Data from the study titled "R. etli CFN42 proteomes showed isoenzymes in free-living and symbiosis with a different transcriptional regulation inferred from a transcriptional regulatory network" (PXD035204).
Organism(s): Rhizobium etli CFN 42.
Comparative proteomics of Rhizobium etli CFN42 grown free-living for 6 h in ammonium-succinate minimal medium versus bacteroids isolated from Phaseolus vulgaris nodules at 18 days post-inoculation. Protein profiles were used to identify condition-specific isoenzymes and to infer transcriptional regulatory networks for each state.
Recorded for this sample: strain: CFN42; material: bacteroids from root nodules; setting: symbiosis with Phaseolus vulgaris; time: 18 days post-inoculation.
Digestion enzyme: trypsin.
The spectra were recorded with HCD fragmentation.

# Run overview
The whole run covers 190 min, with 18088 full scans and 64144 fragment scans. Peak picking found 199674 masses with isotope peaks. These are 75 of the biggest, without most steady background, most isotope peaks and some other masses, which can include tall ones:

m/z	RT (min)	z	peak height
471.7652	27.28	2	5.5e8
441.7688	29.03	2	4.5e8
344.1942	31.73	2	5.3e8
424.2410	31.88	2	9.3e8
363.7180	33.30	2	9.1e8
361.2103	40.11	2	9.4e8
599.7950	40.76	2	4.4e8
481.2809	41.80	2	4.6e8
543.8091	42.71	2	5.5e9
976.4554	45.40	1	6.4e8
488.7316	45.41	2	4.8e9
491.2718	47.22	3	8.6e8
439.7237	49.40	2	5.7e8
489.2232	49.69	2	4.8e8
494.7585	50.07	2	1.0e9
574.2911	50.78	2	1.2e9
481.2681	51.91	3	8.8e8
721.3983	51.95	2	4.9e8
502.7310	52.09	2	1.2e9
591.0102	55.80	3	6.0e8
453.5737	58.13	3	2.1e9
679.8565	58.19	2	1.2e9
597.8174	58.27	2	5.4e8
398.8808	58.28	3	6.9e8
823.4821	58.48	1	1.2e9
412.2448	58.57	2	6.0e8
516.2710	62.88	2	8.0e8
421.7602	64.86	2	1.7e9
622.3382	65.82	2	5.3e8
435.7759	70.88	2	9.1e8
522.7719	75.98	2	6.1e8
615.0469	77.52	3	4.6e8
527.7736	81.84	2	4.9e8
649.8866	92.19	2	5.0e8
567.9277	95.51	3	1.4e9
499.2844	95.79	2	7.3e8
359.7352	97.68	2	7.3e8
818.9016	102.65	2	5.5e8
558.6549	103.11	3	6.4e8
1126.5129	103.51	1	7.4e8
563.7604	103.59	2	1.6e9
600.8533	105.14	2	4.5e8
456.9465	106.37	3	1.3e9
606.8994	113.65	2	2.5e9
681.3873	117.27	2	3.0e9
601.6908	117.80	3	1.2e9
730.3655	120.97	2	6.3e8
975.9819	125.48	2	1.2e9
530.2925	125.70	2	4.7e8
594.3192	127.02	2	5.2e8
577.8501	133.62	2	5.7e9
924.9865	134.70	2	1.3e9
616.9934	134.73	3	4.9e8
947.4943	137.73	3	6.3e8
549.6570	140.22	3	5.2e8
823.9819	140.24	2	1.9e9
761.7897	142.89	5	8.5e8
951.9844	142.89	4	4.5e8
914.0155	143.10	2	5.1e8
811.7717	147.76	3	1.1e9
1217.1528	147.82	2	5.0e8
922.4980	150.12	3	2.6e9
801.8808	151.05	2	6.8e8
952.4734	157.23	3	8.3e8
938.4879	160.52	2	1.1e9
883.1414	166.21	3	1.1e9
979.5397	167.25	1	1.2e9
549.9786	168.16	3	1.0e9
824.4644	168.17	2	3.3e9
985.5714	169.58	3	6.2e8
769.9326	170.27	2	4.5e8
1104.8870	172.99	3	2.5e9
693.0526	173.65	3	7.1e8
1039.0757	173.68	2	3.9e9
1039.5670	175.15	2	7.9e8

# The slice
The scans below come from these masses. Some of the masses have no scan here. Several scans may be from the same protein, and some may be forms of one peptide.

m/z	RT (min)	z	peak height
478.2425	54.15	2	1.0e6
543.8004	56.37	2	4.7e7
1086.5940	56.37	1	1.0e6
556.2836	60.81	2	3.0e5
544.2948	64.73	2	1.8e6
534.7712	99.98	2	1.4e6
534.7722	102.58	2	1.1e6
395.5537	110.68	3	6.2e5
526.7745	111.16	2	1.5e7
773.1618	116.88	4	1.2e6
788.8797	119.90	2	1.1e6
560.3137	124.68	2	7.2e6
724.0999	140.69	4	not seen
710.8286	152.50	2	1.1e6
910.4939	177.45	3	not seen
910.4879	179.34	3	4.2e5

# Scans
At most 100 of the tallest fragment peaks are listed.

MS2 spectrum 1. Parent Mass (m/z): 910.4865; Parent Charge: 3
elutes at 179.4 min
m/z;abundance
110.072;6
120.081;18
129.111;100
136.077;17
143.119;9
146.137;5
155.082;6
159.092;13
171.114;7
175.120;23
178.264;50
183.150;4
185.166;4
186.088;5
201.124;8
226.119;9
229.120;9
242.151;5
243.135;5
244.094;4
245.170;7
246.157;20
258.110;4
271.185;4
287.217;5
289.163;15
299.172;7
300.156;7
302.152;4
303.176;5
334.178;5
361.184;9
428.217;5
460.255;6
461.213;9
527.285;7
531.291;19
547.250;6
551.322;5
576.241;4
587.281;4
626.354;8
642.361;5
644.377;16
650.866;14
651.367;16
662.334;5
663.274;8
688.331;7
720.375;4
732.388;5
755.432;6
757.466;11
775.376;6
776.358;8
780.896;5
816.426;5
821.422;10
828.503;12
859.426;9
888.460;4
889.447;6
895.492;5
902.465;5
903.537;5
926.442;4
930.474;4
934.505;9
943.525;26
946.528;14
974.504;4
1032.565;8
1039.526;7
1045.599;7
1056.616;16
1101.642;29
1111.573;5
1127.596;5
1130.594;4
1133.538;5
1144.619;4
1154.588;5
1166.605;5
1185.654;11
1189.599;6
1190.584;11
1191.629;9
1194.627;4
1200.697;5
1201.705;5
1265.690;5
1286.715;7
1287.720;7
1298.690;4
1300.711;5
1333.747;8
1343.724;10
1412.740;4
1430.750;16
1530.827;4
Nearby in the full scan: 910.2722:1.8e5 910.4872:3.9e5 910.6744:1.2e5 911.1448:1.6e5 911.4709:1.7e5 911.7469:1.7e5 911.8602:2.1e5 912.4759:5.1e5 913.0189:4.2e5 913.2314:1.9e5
Peak annotations:
ion	m/z
y(9)	943.525
y(1)	175.120
y(2)	246.157
y(5)	531.291
y(14)	1430.750
y(10)	1056.616
y(6)	644.377
y(8)	828.503
y(11)	1185.654
y(7)	757.466
y(13)	1343.724
y(3)	361.184
b(7)	626.354
LGE internal	300.156
b(4)	299.172
b(6)	527.285
y(12) isotope	1287.720
y(12)	1286.715
y(4)	460.255
b(10)-H2O	895.492
y(26)++	1300.711
b(5)	428.217
b(3)	242.151
b(14)	1298.690
y(14)-H2O	1412.740
Top hit: GALGEVVSTVASQVSGTEIDAILAVDAR picked at isotope +1 (0.99)

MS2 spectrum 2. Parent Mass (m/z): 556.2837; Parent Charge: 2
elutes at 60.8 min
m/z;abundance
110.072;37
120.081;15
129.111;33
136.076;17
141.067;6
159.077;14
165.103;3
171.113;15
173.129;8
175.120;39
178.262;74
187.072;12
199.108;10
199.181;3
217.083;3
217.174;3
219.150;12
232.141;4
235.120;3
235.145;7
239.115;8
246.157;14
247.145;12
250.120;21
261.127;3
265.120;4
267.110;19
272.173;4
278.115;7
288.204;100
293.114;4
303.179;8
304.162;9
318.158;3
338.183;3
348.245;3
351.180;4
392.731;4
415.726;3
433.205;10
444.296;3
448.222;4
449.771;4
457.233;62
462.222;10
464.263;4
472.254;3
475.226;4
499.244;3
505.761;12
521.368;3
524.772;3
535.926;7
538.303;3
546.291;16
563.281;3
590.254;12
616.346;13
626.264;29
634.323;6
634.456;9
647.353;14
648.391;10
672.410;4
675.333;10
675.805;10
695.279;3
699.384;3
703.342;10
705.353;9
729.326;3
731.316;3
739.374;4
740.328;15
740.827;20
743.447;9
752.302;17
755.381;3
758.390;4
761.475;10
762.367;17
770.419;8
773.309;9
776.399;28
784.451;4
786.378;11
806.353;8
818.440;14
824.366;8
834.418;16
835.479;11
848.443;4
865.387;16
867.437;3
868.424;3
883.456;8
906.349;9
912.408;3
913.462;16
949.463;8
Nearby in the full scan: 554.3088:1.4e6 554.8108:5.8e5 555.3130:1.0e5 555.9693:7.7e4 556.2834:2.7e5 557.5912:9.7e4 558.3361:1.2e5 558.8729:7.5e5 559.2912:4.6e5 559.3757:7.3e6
Peak annotations:
ion	m/z
y(2)	288.204
y(7)++	457.233
y(1)	175.120
imm. H	110.072
y(6)	776.399
y(7)	913.462
a(2)	171.113
y(5)	647.353
y(8)++	505.761
b(2)	199.108
b(7)	824.366
b(7)-H2O	806.353
y(6)-H2O	758.390
b(3)-H2O	318.158
Top hit: TPHEMLDIR (0.99)

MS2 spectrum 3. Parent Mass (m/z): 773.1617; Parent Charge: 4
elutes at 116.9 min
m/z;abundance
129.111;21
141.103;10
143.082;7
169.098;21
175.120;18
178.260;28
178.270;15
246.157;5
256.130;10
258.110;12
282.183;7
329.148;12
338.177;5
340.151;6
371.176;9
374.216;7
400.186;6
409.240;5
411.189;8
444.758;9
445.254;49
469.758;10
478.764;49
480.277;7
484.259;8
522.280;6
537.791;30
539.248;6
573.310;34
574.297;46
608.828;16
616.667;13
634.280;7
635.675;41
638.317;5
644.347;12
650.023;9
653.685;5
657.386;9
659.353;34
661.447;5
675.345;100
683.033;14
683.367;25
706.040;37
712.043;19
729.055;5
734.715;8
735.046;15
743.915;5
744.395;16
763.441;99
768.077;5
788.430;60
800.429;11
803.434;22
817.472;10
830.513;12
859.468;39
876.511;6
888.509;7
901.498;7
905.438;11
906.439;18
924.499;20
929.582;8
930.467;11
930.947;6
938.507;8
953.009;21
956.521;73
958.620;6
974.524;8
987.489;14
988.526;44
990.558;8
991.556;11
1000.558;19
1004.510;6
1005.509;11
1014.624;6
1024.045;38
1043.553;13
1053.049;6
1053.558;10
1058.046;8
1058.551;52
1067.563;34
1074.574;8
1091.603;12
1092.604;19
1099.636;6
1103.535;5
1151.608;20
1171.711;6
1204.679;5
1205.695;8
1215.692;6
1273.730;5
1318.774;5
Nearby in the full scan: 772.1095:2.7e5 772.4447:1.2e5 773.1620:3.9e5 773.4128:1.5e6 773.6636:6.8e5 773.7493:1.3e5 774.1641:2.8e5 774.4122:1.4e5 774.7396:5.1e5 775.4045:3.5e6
Peak annotations: no ion series assigned
Top hit: no peptide assigned

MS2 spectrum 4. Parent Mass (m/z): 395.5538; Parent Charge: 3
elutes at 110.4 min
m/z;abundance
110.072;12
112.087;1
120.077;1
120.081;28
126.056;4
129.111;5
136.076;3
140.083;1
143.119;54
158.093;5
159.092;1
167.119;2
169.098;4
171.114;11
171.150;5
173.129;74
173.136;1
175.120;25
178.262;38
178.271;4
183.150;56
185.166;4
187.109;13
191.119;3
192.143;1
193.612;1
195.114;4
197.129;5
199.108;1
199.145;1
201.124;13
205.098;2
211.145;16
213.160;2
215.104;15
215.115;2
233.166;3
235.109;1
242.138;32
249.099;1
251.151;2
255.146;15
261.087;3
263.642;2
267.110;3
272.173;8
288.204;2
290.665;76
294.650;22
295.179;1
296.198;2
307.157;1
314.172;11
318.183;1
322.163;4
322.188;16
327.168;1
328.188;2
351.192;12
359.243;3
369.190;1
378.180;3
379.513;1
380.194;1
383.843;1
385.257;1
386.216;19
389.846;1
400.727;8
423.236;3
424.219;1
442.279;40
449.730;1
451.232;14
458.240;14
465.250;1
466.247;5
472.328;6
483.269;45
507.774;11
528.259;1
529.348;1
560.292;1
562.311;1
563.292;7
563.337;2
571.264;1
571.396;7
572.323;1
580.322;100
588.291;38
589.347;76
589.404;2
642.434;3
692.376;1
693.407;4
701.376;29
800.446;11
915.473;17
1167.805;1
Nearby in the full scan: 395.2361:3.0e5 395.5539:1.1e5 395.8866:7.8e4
Peak annotations:
ion	m/z
a(2)	143.119
y(4)	588.291
y(5)	701.376
imm. F	120.081
y(1)	175.120
y(4)++	294.650
y(7)	915.473
y(2)	322.188
y(3)	451.232
y(7)++	458.240
y(5)++	351.192
imm. H	110.072
VVD internal	314.172
y(6)	800.446
y(8)++	507.774
b(2)	171.114
y(6)++	400.727
y(1)-NH3	158.093
b(8)-H2O++	423.236
DVL internal	328.188
DVLH internal	465.250
y(4)-NH3	571.264
imm. R-NH3	112.087
LHE internal	380.194
y(7)-NH3++	449.730
Top hit: AVVDVLHEFR (0.99)

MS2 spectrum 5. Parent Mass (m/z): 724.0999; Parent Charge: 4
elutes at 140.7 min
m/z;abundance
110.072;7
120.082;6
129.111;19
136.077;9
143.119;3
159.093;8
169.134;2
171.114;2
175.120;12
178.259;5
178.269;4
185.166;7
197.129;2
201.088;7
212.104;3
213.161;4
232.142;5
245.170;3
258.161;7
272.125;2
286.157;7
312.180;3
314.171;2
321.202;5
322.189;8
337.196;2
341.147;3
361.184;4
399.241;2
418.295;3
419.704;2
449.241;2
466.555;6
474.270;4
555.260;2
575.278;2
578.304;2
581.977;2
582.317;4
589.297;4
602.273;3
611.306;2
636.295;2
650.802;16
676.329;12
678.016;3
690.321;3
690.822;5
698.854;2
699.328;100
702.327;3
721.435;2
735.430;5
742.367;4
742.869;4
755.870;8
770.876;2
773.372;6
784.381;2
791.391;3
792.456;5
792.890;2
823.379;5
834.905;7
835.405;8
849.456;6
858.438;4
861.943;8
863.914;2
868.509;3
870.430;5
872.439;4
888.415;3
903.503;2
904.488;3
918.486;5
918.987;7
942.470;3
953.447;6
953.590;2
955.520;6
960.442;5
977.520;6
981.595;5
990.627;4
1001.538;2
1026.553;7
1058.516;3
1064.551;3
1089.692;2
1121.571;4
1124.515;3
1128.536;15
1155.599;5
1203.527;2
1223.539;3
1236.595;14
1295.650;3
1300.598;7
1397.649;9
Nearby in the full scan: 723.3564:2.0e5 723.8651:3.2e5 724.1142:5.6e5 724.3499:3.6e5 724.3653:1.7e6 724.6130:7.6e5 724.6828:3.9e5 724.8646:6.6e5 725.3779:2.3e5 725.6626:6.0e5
Peak annotations: no ion series assigned
Top hit: no reliable match

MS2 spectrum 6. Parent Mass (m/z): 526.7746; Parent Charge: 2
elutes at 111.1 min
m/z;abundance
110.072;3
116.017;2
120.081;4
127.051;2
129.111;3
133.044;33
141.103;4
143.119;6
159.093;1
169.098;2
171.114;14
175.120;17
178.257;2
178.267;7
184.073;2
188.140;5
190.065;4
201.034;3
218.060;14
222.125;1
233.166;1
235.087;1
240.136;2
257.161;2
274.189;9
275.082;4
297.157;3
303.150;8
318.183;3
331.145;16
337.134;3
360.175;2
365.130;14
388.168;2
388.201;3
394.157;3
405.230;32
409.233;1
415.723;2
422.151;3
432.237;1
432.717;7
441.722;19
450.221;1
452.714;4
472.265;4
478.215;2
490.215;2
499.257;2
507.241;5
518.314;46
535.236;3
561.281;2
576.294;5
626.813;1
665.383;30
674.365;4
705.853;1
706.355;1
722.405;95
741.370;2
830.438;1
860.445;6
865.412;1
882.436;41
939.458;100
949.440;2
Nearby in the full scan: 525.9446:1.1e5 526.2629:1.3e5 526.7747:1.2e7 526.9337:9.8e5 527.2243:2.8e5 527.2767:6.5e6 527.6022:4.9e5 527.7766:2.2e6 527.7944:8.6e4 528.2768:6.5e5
Peak annotations:
ion	m/z
y(8)	939.458
y(6)	722.405
y(4)	518.314
y(7)	882.436
imm. C(cam)	133.044
y(3)	405.230
y(5)	665.383
y(7)++	441.722
y(1)	175.120
b(3)	331.145
GC[Carbamidomethyl] internal	218.060
b(2)	171.114
C[Carbamidomethyl]GF internal	365.130
y(2)	274.189
a(3)	303.150
a(2)	143.119
a(5)	507.241
GC[Carbamidomethyl]-CO internal	190.065
imm. F	120.081
GC[Carbamidomethyl]G internal	275.082
GFI internal	318.183
GC[Carbamidomethyl]GF internal	422.151
b(5)	535.236
y(3)-NH3	388.201
y(2)-NH3	257.161
C[Carbamidomethyl]GFI internal	478.215
b(4)	388.168
a(4)	360.175
y(7)-NH3	865.412
Top hit: LGC[Carbamidomethyl]GFIMVR (0.99)

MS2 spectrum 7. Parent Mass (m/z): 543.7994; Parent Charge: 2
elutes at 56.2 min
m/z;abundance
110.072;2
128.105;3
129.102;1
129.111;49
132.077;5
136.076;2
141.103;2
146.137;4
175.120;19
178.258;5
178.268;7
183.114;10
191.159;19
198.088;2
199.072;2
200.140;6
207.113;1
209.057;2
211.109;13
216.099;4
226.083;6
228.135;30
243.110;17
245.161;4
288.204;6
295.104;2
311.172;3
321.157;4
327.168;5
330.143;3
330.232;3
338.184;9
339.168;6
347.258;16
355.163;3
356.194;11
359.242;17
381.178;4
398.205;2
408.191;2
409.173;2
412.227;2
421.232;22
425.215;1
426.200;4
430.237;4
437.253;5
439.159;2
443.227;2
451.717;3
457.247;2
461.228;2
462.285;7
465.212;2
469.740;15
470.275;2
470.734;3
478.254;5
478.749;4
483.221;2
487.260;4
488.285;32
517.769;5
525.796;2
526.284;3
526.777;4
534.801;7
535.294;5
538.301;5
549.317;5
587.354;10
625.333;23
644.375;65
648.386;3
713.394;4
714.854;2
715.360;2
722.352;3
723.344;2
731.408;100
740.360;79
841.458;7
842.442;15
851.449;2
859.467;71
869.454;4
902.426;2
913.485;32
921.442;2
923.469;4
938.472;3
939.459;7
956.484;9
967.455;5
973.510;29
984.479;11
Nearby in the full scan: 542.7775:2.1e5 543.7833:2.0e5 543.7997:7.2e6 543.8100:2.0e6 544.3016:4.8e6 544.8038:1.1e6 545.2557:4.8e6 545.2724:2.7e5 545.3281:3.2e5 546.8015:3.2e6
Peak annotations:
ion	m/z
y(7)	731.408
y(8)	859.467
y(6)	644.375
y(4)	488.285
b(2)	228.135
y(9)	973.510
y(8)-H2O++	421.232
y(1)	175.120
NQ internal	243.110
y(3)	359.242
y(8)-NH3	842.442
b(2)-NH3	211.109
b(3)	356.194
y(5)	587.354
y(9)-NH3	956.484
b(3)-H2O	338.184
y(8)-H2O	841.458
precursor-H2O++	534.801
y(2)	288.204
a(2)	200.140
b(3)-NH3	339.168
y(9)-H2O++	478.254
b(4)-NH3	426.200
QS internal	216.099
y(9)++	487.260
y(9)-NH3++	478.749
y(7)-H2O	713.394
y(8)++	430.237
NQS internal	330.143
b(4)	443.227
QS-H2O internal	198.088
y(4)-H2O	470.275
b(5)-NH3	483.221
b(4)-H2O	425.215
Top hit: INQSGVEALR (0.99)

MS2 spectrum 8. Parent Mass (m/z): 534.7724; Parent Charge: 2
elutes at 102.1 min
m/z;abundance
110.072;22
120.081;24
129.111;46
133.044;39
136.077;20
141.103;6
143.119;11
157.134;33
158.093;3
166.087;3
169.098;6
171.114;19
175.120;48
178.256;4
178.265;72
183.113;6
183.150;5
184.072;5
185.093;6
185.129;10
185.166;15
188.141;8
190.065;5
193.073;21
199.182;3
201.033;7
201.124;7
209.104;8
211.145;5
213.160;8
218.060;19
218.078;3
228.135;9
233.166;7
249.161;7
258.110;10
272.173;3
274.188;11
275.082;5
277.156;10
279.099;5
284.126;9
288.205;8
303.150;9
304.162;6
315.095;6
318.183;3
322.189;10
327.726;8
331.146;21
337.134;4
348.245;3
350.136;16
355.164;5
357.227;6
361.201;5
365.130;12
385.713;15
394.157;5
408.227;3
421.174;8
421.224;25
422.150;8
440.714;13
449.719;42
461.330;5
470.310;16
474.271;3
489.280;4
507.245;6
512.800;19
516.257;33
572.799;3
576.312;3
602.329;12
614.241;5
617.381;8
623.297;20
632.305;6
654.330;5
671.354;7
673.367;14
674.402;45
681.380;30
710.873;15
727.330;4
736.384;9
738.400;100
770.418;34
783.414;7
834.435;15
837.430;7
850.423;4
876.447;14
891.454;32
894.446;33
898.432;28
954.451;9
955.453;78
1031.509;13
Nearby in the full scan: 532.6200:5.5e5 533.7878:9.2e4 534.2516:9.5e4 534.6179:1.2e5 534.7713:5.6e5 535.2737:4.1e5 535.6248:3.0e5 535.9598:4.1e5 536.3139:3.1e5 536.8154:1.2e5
Compared with scan 6, this peptide measures about 16.00 Da heavier. The peaks in common include that scan's b(2), b(3), y(1) and y(2). Moved by the same mass, divided by the ion's charge: scan 6's y(3) to 421.224, y(5) to 681.380, y(6) to 738.400, y(7) to 898.432, y(7)++ to 449.719.
Peak annotations:
ion	m/z
y(6)	738.400
y(8)	955.453
y(1)	175.120
y(6)-CH4SO	674.402
y(7)++	449.719
imm. C(cam)	133.044
y(8)-CH4SO	891.454
y(5)	681.380
y(7)	898.432
y(3)	421.224
imm. F	120.081
b(3)	331.146
b(2)	171.114
y(4)-CH4SO	470.310
y(7)-CH4SO	834.435
C[Carbamidomethyl]GF internal	365.130
a(2)	143.119
y(2)	274.188
a(3)	303.150
y(5)-CH4SO	617.381
GC[Carbamidomethyl]GF internal	422.150
y(3)-CH4SO	357.227
GC[Carbamidomethyl]G internal	275.082
GFI internal	318.183
y(1)-NH3	158.093
Top hit: LGC[Carbamidomethyl]GFIM[Oxidation]VR (0.99)

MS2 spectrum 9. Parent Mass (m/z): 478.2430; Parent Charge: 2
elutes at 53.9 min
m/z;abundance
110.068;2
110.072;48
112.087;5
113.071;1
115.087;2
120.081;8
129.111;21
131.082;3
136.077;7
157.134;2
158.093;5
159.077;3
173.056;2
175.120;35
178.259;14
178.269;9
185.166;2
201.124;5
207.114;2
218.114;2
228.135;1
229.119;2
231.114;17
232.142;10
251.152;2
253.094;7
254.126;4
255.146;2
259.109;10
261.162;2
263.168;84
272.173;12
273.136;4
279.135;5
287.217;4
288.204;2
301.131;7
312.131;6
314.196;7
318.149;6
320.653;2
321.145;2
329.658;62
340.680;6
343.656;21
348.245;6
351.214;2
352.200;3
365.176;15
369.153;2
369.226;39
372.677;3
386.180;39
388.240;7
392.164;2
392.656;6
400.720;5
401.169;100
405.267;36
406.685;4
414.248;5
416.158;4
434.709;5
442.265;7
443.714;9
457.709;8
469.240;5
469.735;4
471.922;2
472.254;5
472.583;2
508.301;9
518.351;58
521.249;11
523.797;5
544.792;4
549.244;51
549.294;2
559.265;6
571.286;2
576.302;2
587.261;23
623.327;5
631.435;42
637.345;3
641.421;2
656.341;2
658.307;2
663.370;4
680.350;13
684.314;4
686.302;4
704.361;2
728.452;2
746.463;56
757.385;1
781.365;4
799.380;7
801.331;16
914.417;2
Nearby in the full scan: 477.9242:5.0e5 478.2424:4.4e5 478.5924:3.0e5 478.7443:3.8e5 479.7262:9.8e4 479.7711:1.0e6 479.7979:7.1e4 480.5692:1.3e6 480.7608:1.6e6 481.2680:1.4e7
Peak annotations: no ion series assigned
Top hit: no peptide assigned

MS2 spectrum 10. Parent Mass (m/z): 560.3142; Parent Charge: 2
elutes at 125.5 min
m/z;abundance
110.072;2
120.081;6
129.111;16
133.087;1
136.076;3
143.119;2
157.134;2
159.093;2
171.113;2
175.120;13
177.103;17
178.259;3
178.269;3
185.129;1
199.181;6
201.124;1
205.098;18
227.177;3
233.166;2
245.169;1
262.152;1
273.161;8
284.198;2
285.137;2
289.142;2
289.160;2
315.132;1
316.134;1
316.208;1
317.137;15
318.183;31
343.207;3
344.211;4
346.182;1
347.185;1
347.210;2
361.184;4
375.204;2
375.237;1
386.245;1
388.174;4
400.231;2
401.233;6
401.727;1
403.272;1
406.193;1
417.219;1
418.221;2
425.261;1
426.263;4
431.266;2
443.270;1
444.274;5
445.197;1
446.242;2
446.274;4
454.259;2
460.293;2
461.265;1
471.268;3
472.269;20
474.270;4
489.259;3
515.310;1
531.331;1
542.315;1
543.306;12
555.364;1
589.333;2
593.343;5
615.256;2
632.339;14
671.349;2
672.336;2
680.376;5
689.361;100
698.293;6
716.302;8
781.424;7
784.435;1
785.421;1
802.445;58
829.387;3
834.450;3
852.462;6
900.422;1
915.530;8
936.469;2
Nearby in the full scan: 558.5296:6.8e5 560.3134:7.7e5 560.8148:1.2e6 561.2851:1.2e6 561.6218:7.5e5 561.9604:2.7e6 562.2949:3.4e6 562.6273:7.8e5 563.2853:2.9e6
Peak annotations:
ion	m/z
y(7)	689.361
y(8)	802.445
b(3)	318.183
b(2)	205.098
a(2)	177.103
y(6)	632.339
y(1)	175.120
y(9)	915.530
IL-CO internal	199.181
imm. F	120.081
y(3)	361.184
y(4)	474.270
IL internal	227.177
b(4)	431.266
y(7)-H2O	671.349
LA-CO internal	157.134
LG internal	171.113
ILG internal	284.198
LG-CO internal	143.119
y(7)-NH3	672.336
a(4)	403.272
y(8)-NH3	785.421
y(8)++	401.727
y(8)-H2O	784.435
LA internal	185.129
SL internal	201.124
Top hit: GFILGASLADR (0.99)

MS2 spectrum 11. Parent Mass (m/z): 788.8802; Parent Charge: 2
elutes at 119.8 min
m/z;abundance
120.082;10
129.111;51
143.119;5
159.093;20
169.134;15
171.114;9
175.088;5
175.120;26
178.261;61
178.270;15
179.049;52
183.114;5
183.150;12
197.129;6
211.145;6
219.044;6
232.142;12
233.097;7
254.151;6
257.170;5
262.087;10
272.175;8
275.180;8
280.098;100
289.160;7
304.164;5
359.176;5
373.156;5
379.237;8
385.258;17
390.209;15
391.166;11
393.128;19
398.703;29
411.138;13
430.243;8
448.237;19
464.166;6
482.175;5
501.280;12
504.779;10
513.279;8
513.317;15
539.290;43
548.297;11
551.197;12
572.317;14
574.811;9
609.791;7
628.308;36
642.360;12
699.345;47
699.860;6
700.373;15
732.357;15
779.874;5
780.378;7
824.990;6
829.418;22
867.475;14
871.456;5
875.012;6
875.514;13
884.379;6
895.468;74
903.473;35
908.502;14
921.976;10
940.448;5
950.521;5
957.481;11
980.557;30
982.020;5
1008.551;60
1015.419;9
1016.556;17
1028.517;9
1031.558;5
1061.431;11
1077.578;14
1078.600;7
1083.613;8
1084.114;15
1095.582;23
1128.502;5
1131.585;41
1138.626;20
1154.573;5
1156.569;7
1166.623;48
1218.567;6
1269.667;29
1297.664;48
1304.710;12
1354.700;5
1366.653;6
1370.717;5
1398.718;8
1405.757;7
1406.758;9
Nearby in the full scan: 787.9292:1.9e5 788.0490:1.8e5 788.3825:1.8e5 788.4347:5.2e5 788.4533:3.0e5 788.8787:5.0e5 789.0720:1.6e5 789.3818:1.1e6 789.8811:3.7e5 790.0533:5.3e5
Peak annotations:
ion	m/z
y(2)	280.098
b(8)	895.468
b(9)	1008.551
y(1)	179.049
b(12)	1297.664
b(11)	1166.623
b(6)	699.345
b(10)-H2O++	539.290
b(5)	628.308
a(9)	980.557
a(12)	1269.667
b(7)++	398.703
b(10)	1095.582
a(11)	1138.626
b(8)++	448.237
y(3)-H2O	393.128
PV-CO internal	169.134
b(10)-H2O	1077.578
a(8)	867.475
y(3)	411.138
y(5)-H2O	551.197
b(10)++	548.297
SAMT internal	391.166
b(9)++	504.779
y(2)-H2O	262.087
b(11)-H2O++	574.811
b(13)	1398.718
b(4)	513.279
precursor-H2O++ isotope	780.378
MT internal	233.097
PV internal	197.129
b(13)++	699.860
y(4)-H2O	464.166
a(2)	257.170
precursor-H2O++	779.874
a(13)	1370.717
y(4)	482.175
Top hit: RQLDDAPVISAMTC[Carbamidomethyl] (0.99)

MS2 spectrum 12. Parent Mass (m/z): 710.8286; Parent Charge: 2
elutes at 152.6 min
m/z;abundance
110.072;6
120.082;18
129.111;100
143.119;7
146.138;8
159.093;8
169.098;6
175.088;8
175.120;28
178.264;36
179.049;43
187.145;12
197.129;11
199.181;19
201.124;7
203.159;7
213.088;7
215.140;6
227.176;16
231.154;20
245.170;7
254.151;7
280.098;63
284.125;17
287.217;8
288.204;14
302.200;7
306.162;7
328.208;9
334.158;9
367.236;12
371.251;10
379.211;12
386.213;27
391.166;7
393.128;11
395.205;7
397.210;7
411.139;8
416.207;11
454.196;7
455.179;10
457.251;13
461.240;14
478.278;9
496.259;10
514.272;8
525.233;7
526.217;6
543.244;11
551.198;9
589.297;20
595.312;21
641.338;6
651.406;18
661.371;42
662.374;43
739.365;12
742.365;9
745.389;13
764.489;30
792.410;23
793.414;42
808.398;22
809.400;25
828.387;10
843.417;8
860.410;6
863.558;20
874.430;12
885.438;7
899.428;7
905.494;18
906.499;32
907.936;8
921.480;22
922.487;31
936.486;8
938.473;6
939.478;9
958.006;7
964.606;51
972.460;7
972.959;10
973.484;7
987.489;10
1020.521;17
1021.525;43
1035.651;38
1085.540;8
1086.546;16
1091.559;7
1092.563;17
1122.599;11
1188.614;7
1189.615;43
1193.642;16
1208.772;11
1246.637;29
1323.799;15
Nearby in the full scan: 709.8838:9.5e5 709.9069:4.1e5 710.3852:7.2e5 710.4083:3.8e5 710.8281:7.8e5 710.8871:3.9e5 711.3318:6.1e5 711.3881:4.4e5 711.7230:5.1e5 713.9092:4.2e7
Relative to scan 11, the neutral mass is about 156.10 Da lighter. The peaks in common include scan 11's y(1), y(2) and y(3). Moved by the same mass: that scan's b(6) to 543.244 (b(5) here), b(8) to 739.365 (b(7) here), b(10) to 939.478 (b(9) here).
Peak annotations:
ion	m/z
y(2)	280.098
y(1)	179.049
b(9)-H2O	921.480
b(7)	739.365
y(3)-H2O	393.128
b(5)	543.244
b(4)-NH3	455.179
y(5)-H2O	551.198
b(9)	939.478
y(3)	411.139
b(5)-H2O	525.233
b(4)-H2O	454.196
y(8)-H2O	860.410
b(5)-NH3	526.217
Top hit: QLDDAPVISAMTC[Carbamidomethyl] (0.90)

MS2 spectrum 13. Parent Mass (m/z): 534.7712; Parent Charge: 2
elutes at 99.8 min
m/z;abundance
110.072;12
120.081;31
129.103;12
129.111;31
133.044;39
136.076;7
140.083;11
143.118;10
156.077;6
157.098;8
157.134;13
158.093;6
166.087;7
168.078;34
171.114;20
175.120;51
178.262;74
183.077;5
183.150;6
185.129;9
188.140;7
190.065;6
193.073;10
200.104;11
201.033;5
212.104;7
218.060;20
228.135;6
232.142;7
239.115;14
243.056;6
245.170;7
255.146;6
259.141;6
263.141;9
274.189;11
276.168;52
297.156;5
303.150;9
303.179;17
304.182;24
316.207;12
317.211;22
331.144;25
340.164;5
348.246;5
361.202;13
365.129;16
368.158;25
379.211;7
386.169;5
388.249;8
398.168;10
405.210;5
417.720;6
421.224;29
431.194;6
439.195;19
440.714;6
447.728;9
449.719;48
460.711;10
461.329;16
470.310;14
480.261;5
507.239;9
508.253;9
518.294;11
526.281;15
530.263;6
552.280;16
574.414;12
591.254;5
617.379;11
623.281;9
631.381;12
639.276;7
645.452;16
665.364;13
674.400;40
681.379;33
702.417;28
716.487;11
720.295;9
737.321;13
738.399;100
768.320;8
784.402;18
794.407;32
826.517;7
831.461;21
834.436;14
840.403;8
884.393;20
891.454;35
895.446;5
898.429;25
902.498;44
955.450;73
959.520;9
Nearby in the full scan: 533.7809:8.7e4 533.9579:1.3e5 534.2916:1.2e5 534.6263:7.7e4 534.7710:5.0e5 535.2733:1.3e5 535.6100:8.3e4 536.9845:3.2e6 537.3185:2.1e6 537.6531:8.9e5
Same precursor as scan 8, but 2 min earlier. The peaks in common include that scan's y(1), y(2), y(3), y(5), y(6), y(7), y(7)++ and y(8).
Peak annotations:
ion	m/z
y(6)	738.399
y(8)	955.450
y(1)	175.120
y(7)++	449.719
y(6)-CH4SO	674.400
imm. C(cam)	133.044
y(8)-CH4SO	891.454
y(5)	681.379
imm. F	120.081
y(3)	421.224
y(7)	898.429
b(3)	331.144
b(2)	171.114
C[Carbamidomethyl]GF internal	365.129
y(4)-CH4SO	470.310
y(7)-CH4SO	834.436
y(2)	274.189
y(5)-CH4SO	617.379
a(2)	143.118
a(3)	303.150
y(1)-NH3	158.093
y(7)-CH4SO++	417.720
Top hit: LGC[Carbamidomethyl]GFIM[Oxidation]VR (0.99)

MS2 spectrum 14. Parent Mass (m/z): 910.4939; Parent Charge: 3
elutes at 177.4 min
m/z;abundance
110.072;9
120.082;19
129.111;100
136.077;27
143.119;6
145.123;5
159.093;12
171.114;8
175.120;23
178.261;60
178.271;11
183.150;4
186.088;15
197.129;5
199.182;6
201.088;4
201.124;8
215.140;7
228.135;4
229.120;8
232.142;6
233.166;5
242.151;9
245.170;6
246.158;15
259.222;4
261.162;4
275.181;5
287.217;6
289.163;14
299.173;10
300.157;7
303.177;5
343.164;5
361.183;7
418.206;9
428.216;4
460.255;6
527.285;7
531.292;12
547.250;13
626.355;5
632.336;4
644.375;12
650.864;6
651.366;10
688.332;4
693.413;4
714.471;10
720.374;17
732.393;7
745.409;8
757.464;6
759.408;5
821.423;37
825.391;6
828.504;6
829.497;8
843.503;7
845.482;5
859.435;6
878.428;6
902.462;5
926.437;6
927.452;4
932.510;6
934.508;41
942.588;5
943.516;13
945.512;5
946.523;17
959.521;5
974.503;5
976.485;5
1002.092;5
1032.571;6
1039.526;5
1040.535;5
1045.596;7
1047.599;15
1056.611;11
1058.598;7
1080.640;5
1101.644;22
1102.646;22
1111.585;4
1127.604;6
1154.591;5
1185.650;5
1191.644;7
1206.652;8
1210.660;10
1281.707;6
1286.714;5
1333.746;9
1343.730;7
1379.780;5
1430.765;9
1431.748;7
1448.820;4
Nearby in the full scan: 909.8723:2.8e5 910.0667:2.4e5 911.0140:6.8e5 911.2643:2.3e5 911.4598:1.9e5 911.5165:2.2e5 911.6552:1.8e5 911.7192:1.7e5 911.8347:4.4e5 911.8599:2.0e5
Peak annotations:
ion	m/z
y(1)	175.120
y(2)	246.158
y(9)	943.516
y(5)	531.292
y(6)	644.375
y(10)	1056.611
b(4)	299.173
b(3)	242.151
y(14)	1430.765
y(24)-H2O++	1206.652
b(6)	527.285
y(13)	1343.730
y(3)	361.183
y(7)	757.464
y(8)	828.504
y(4)	460.255
b(7)	626.355
y(12)	1286.714
y(11)	1185.650
b(5)	428.216
Top hit: GALGEVVSTVASQVSGTEIDAILAVDAR picked at isotope +1 (0.90)

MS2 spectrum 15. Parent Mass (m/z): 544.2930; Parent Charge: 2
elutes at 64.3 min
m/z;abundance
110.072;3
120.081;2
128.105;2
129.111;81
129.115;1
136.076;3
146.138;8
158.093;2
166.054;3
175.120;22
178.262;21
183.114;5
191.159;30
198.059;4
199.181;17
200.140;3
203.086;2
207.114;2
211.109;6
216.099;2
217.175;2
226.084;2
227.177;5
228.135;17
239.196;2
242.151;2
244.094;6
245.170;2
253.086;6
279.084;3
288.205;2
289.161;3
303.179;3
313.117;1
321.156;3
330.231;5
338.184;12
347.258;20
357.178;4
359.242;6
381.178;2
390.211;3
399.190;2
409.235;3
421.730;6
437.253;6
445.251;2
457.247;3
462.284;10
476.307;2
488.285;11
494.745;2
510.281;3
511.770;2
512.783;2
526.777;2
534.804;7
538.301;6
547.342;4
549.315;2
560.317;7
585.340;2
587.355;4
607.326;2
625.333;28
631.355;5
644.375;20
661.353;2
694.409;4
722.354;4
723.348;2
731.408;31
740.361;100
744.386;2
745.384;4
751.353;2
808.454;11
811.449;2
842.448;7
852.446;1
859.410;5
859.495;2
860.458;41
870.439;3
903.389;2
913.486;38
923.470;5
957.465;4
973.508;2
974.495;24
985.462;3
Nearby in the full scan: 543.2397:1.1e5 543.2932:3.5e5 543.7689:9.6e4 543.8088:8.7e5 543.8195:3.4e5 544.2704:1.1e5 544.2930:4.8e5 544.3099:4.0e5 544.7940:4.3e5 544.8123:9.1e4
Relative to scan 7, this peptide measures about 0.99 Da heavier. Recurring here: scan 7's b(2), y(1), y(2), y(3), y(4), y(5), y(6) and y(7). Shifted by that mass: that scan's b(3) to 357.178, y(8) to 860.458, y(9) to 974.495.
Peak annotations:
ion	m/z
y(8)	860.458
y(7)	731.408
y(9)	974.495
y(1)	175.120
y(6)	644.375
b(2)	228.135
y(4)	488.285
y(8)-H2O	842.448
y(3)	359.242
b(2)-NH3	211.109
y(5)	587.355
b(3)	357.178
y(9)-NH3	957.465
a(2)	200.140
y(2)	288.205
y(1)-NH3	158.093
imm. R	129.115
Top hit: INQ[Deamidated]SGVEALR (0.99)

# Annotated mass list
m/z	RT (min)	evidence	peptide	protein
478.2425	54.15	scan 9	unlabelled	-
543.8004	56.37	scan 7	INQSGVEALR	apt2
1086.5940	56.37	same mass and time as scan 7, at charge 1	INQSGVEALR	apt2
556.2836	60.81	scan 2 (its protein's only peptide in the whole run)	TPHEMLDIR	Transglutaminase-like protein (Q2K490) (rests on one peptide)
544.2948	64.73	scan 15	INQ[Deamidated]SGVEALR	apt2
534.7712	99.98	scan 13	LGC[Carbamidomethyl]GFIM[Oxidation]VR	apt2
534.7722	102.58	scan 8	LGC[Carbamidomethyl]GFIM[Oxidation]VR	apt2
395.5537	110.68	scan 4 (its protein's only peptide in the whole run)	AVVDVLHEFR	HTH-type transcriptional regulator TtuA (Q2K9C6) (rests on one peptide)
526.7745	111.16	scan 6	LGC[Carbamidomethyl]GFIMVR	apt2
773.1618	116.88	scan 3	unlabelled	-
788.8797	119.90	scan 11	RQLDDAPVISAMTC[Carbamidomethyl]	apt2
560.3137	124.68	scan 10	GFILGASLADR	apt2
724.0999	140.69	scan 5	unlabelled	-
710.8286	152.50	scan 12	QLDDAPVISAMTC[Carbamidomethyl]	apt2
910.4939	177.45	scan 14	GALGEVVSTVASQVSGTEIDAILAVDAR picked at isotope +1	apt2
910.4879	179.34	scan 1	GALGEVVSTVASQVSGTEIDAILAVDAR picked at isotope +1	apt2

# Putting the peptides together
- Scans 1, 6, 7, 8, 10, 11, 12, 13, 14 and 15: 6 peptides of Adenine phosphoribosyltransferase 2 (apt2, Q8KKS1). These scans cover residues 13-22, 45-92 and 171-184 of its 184 residues.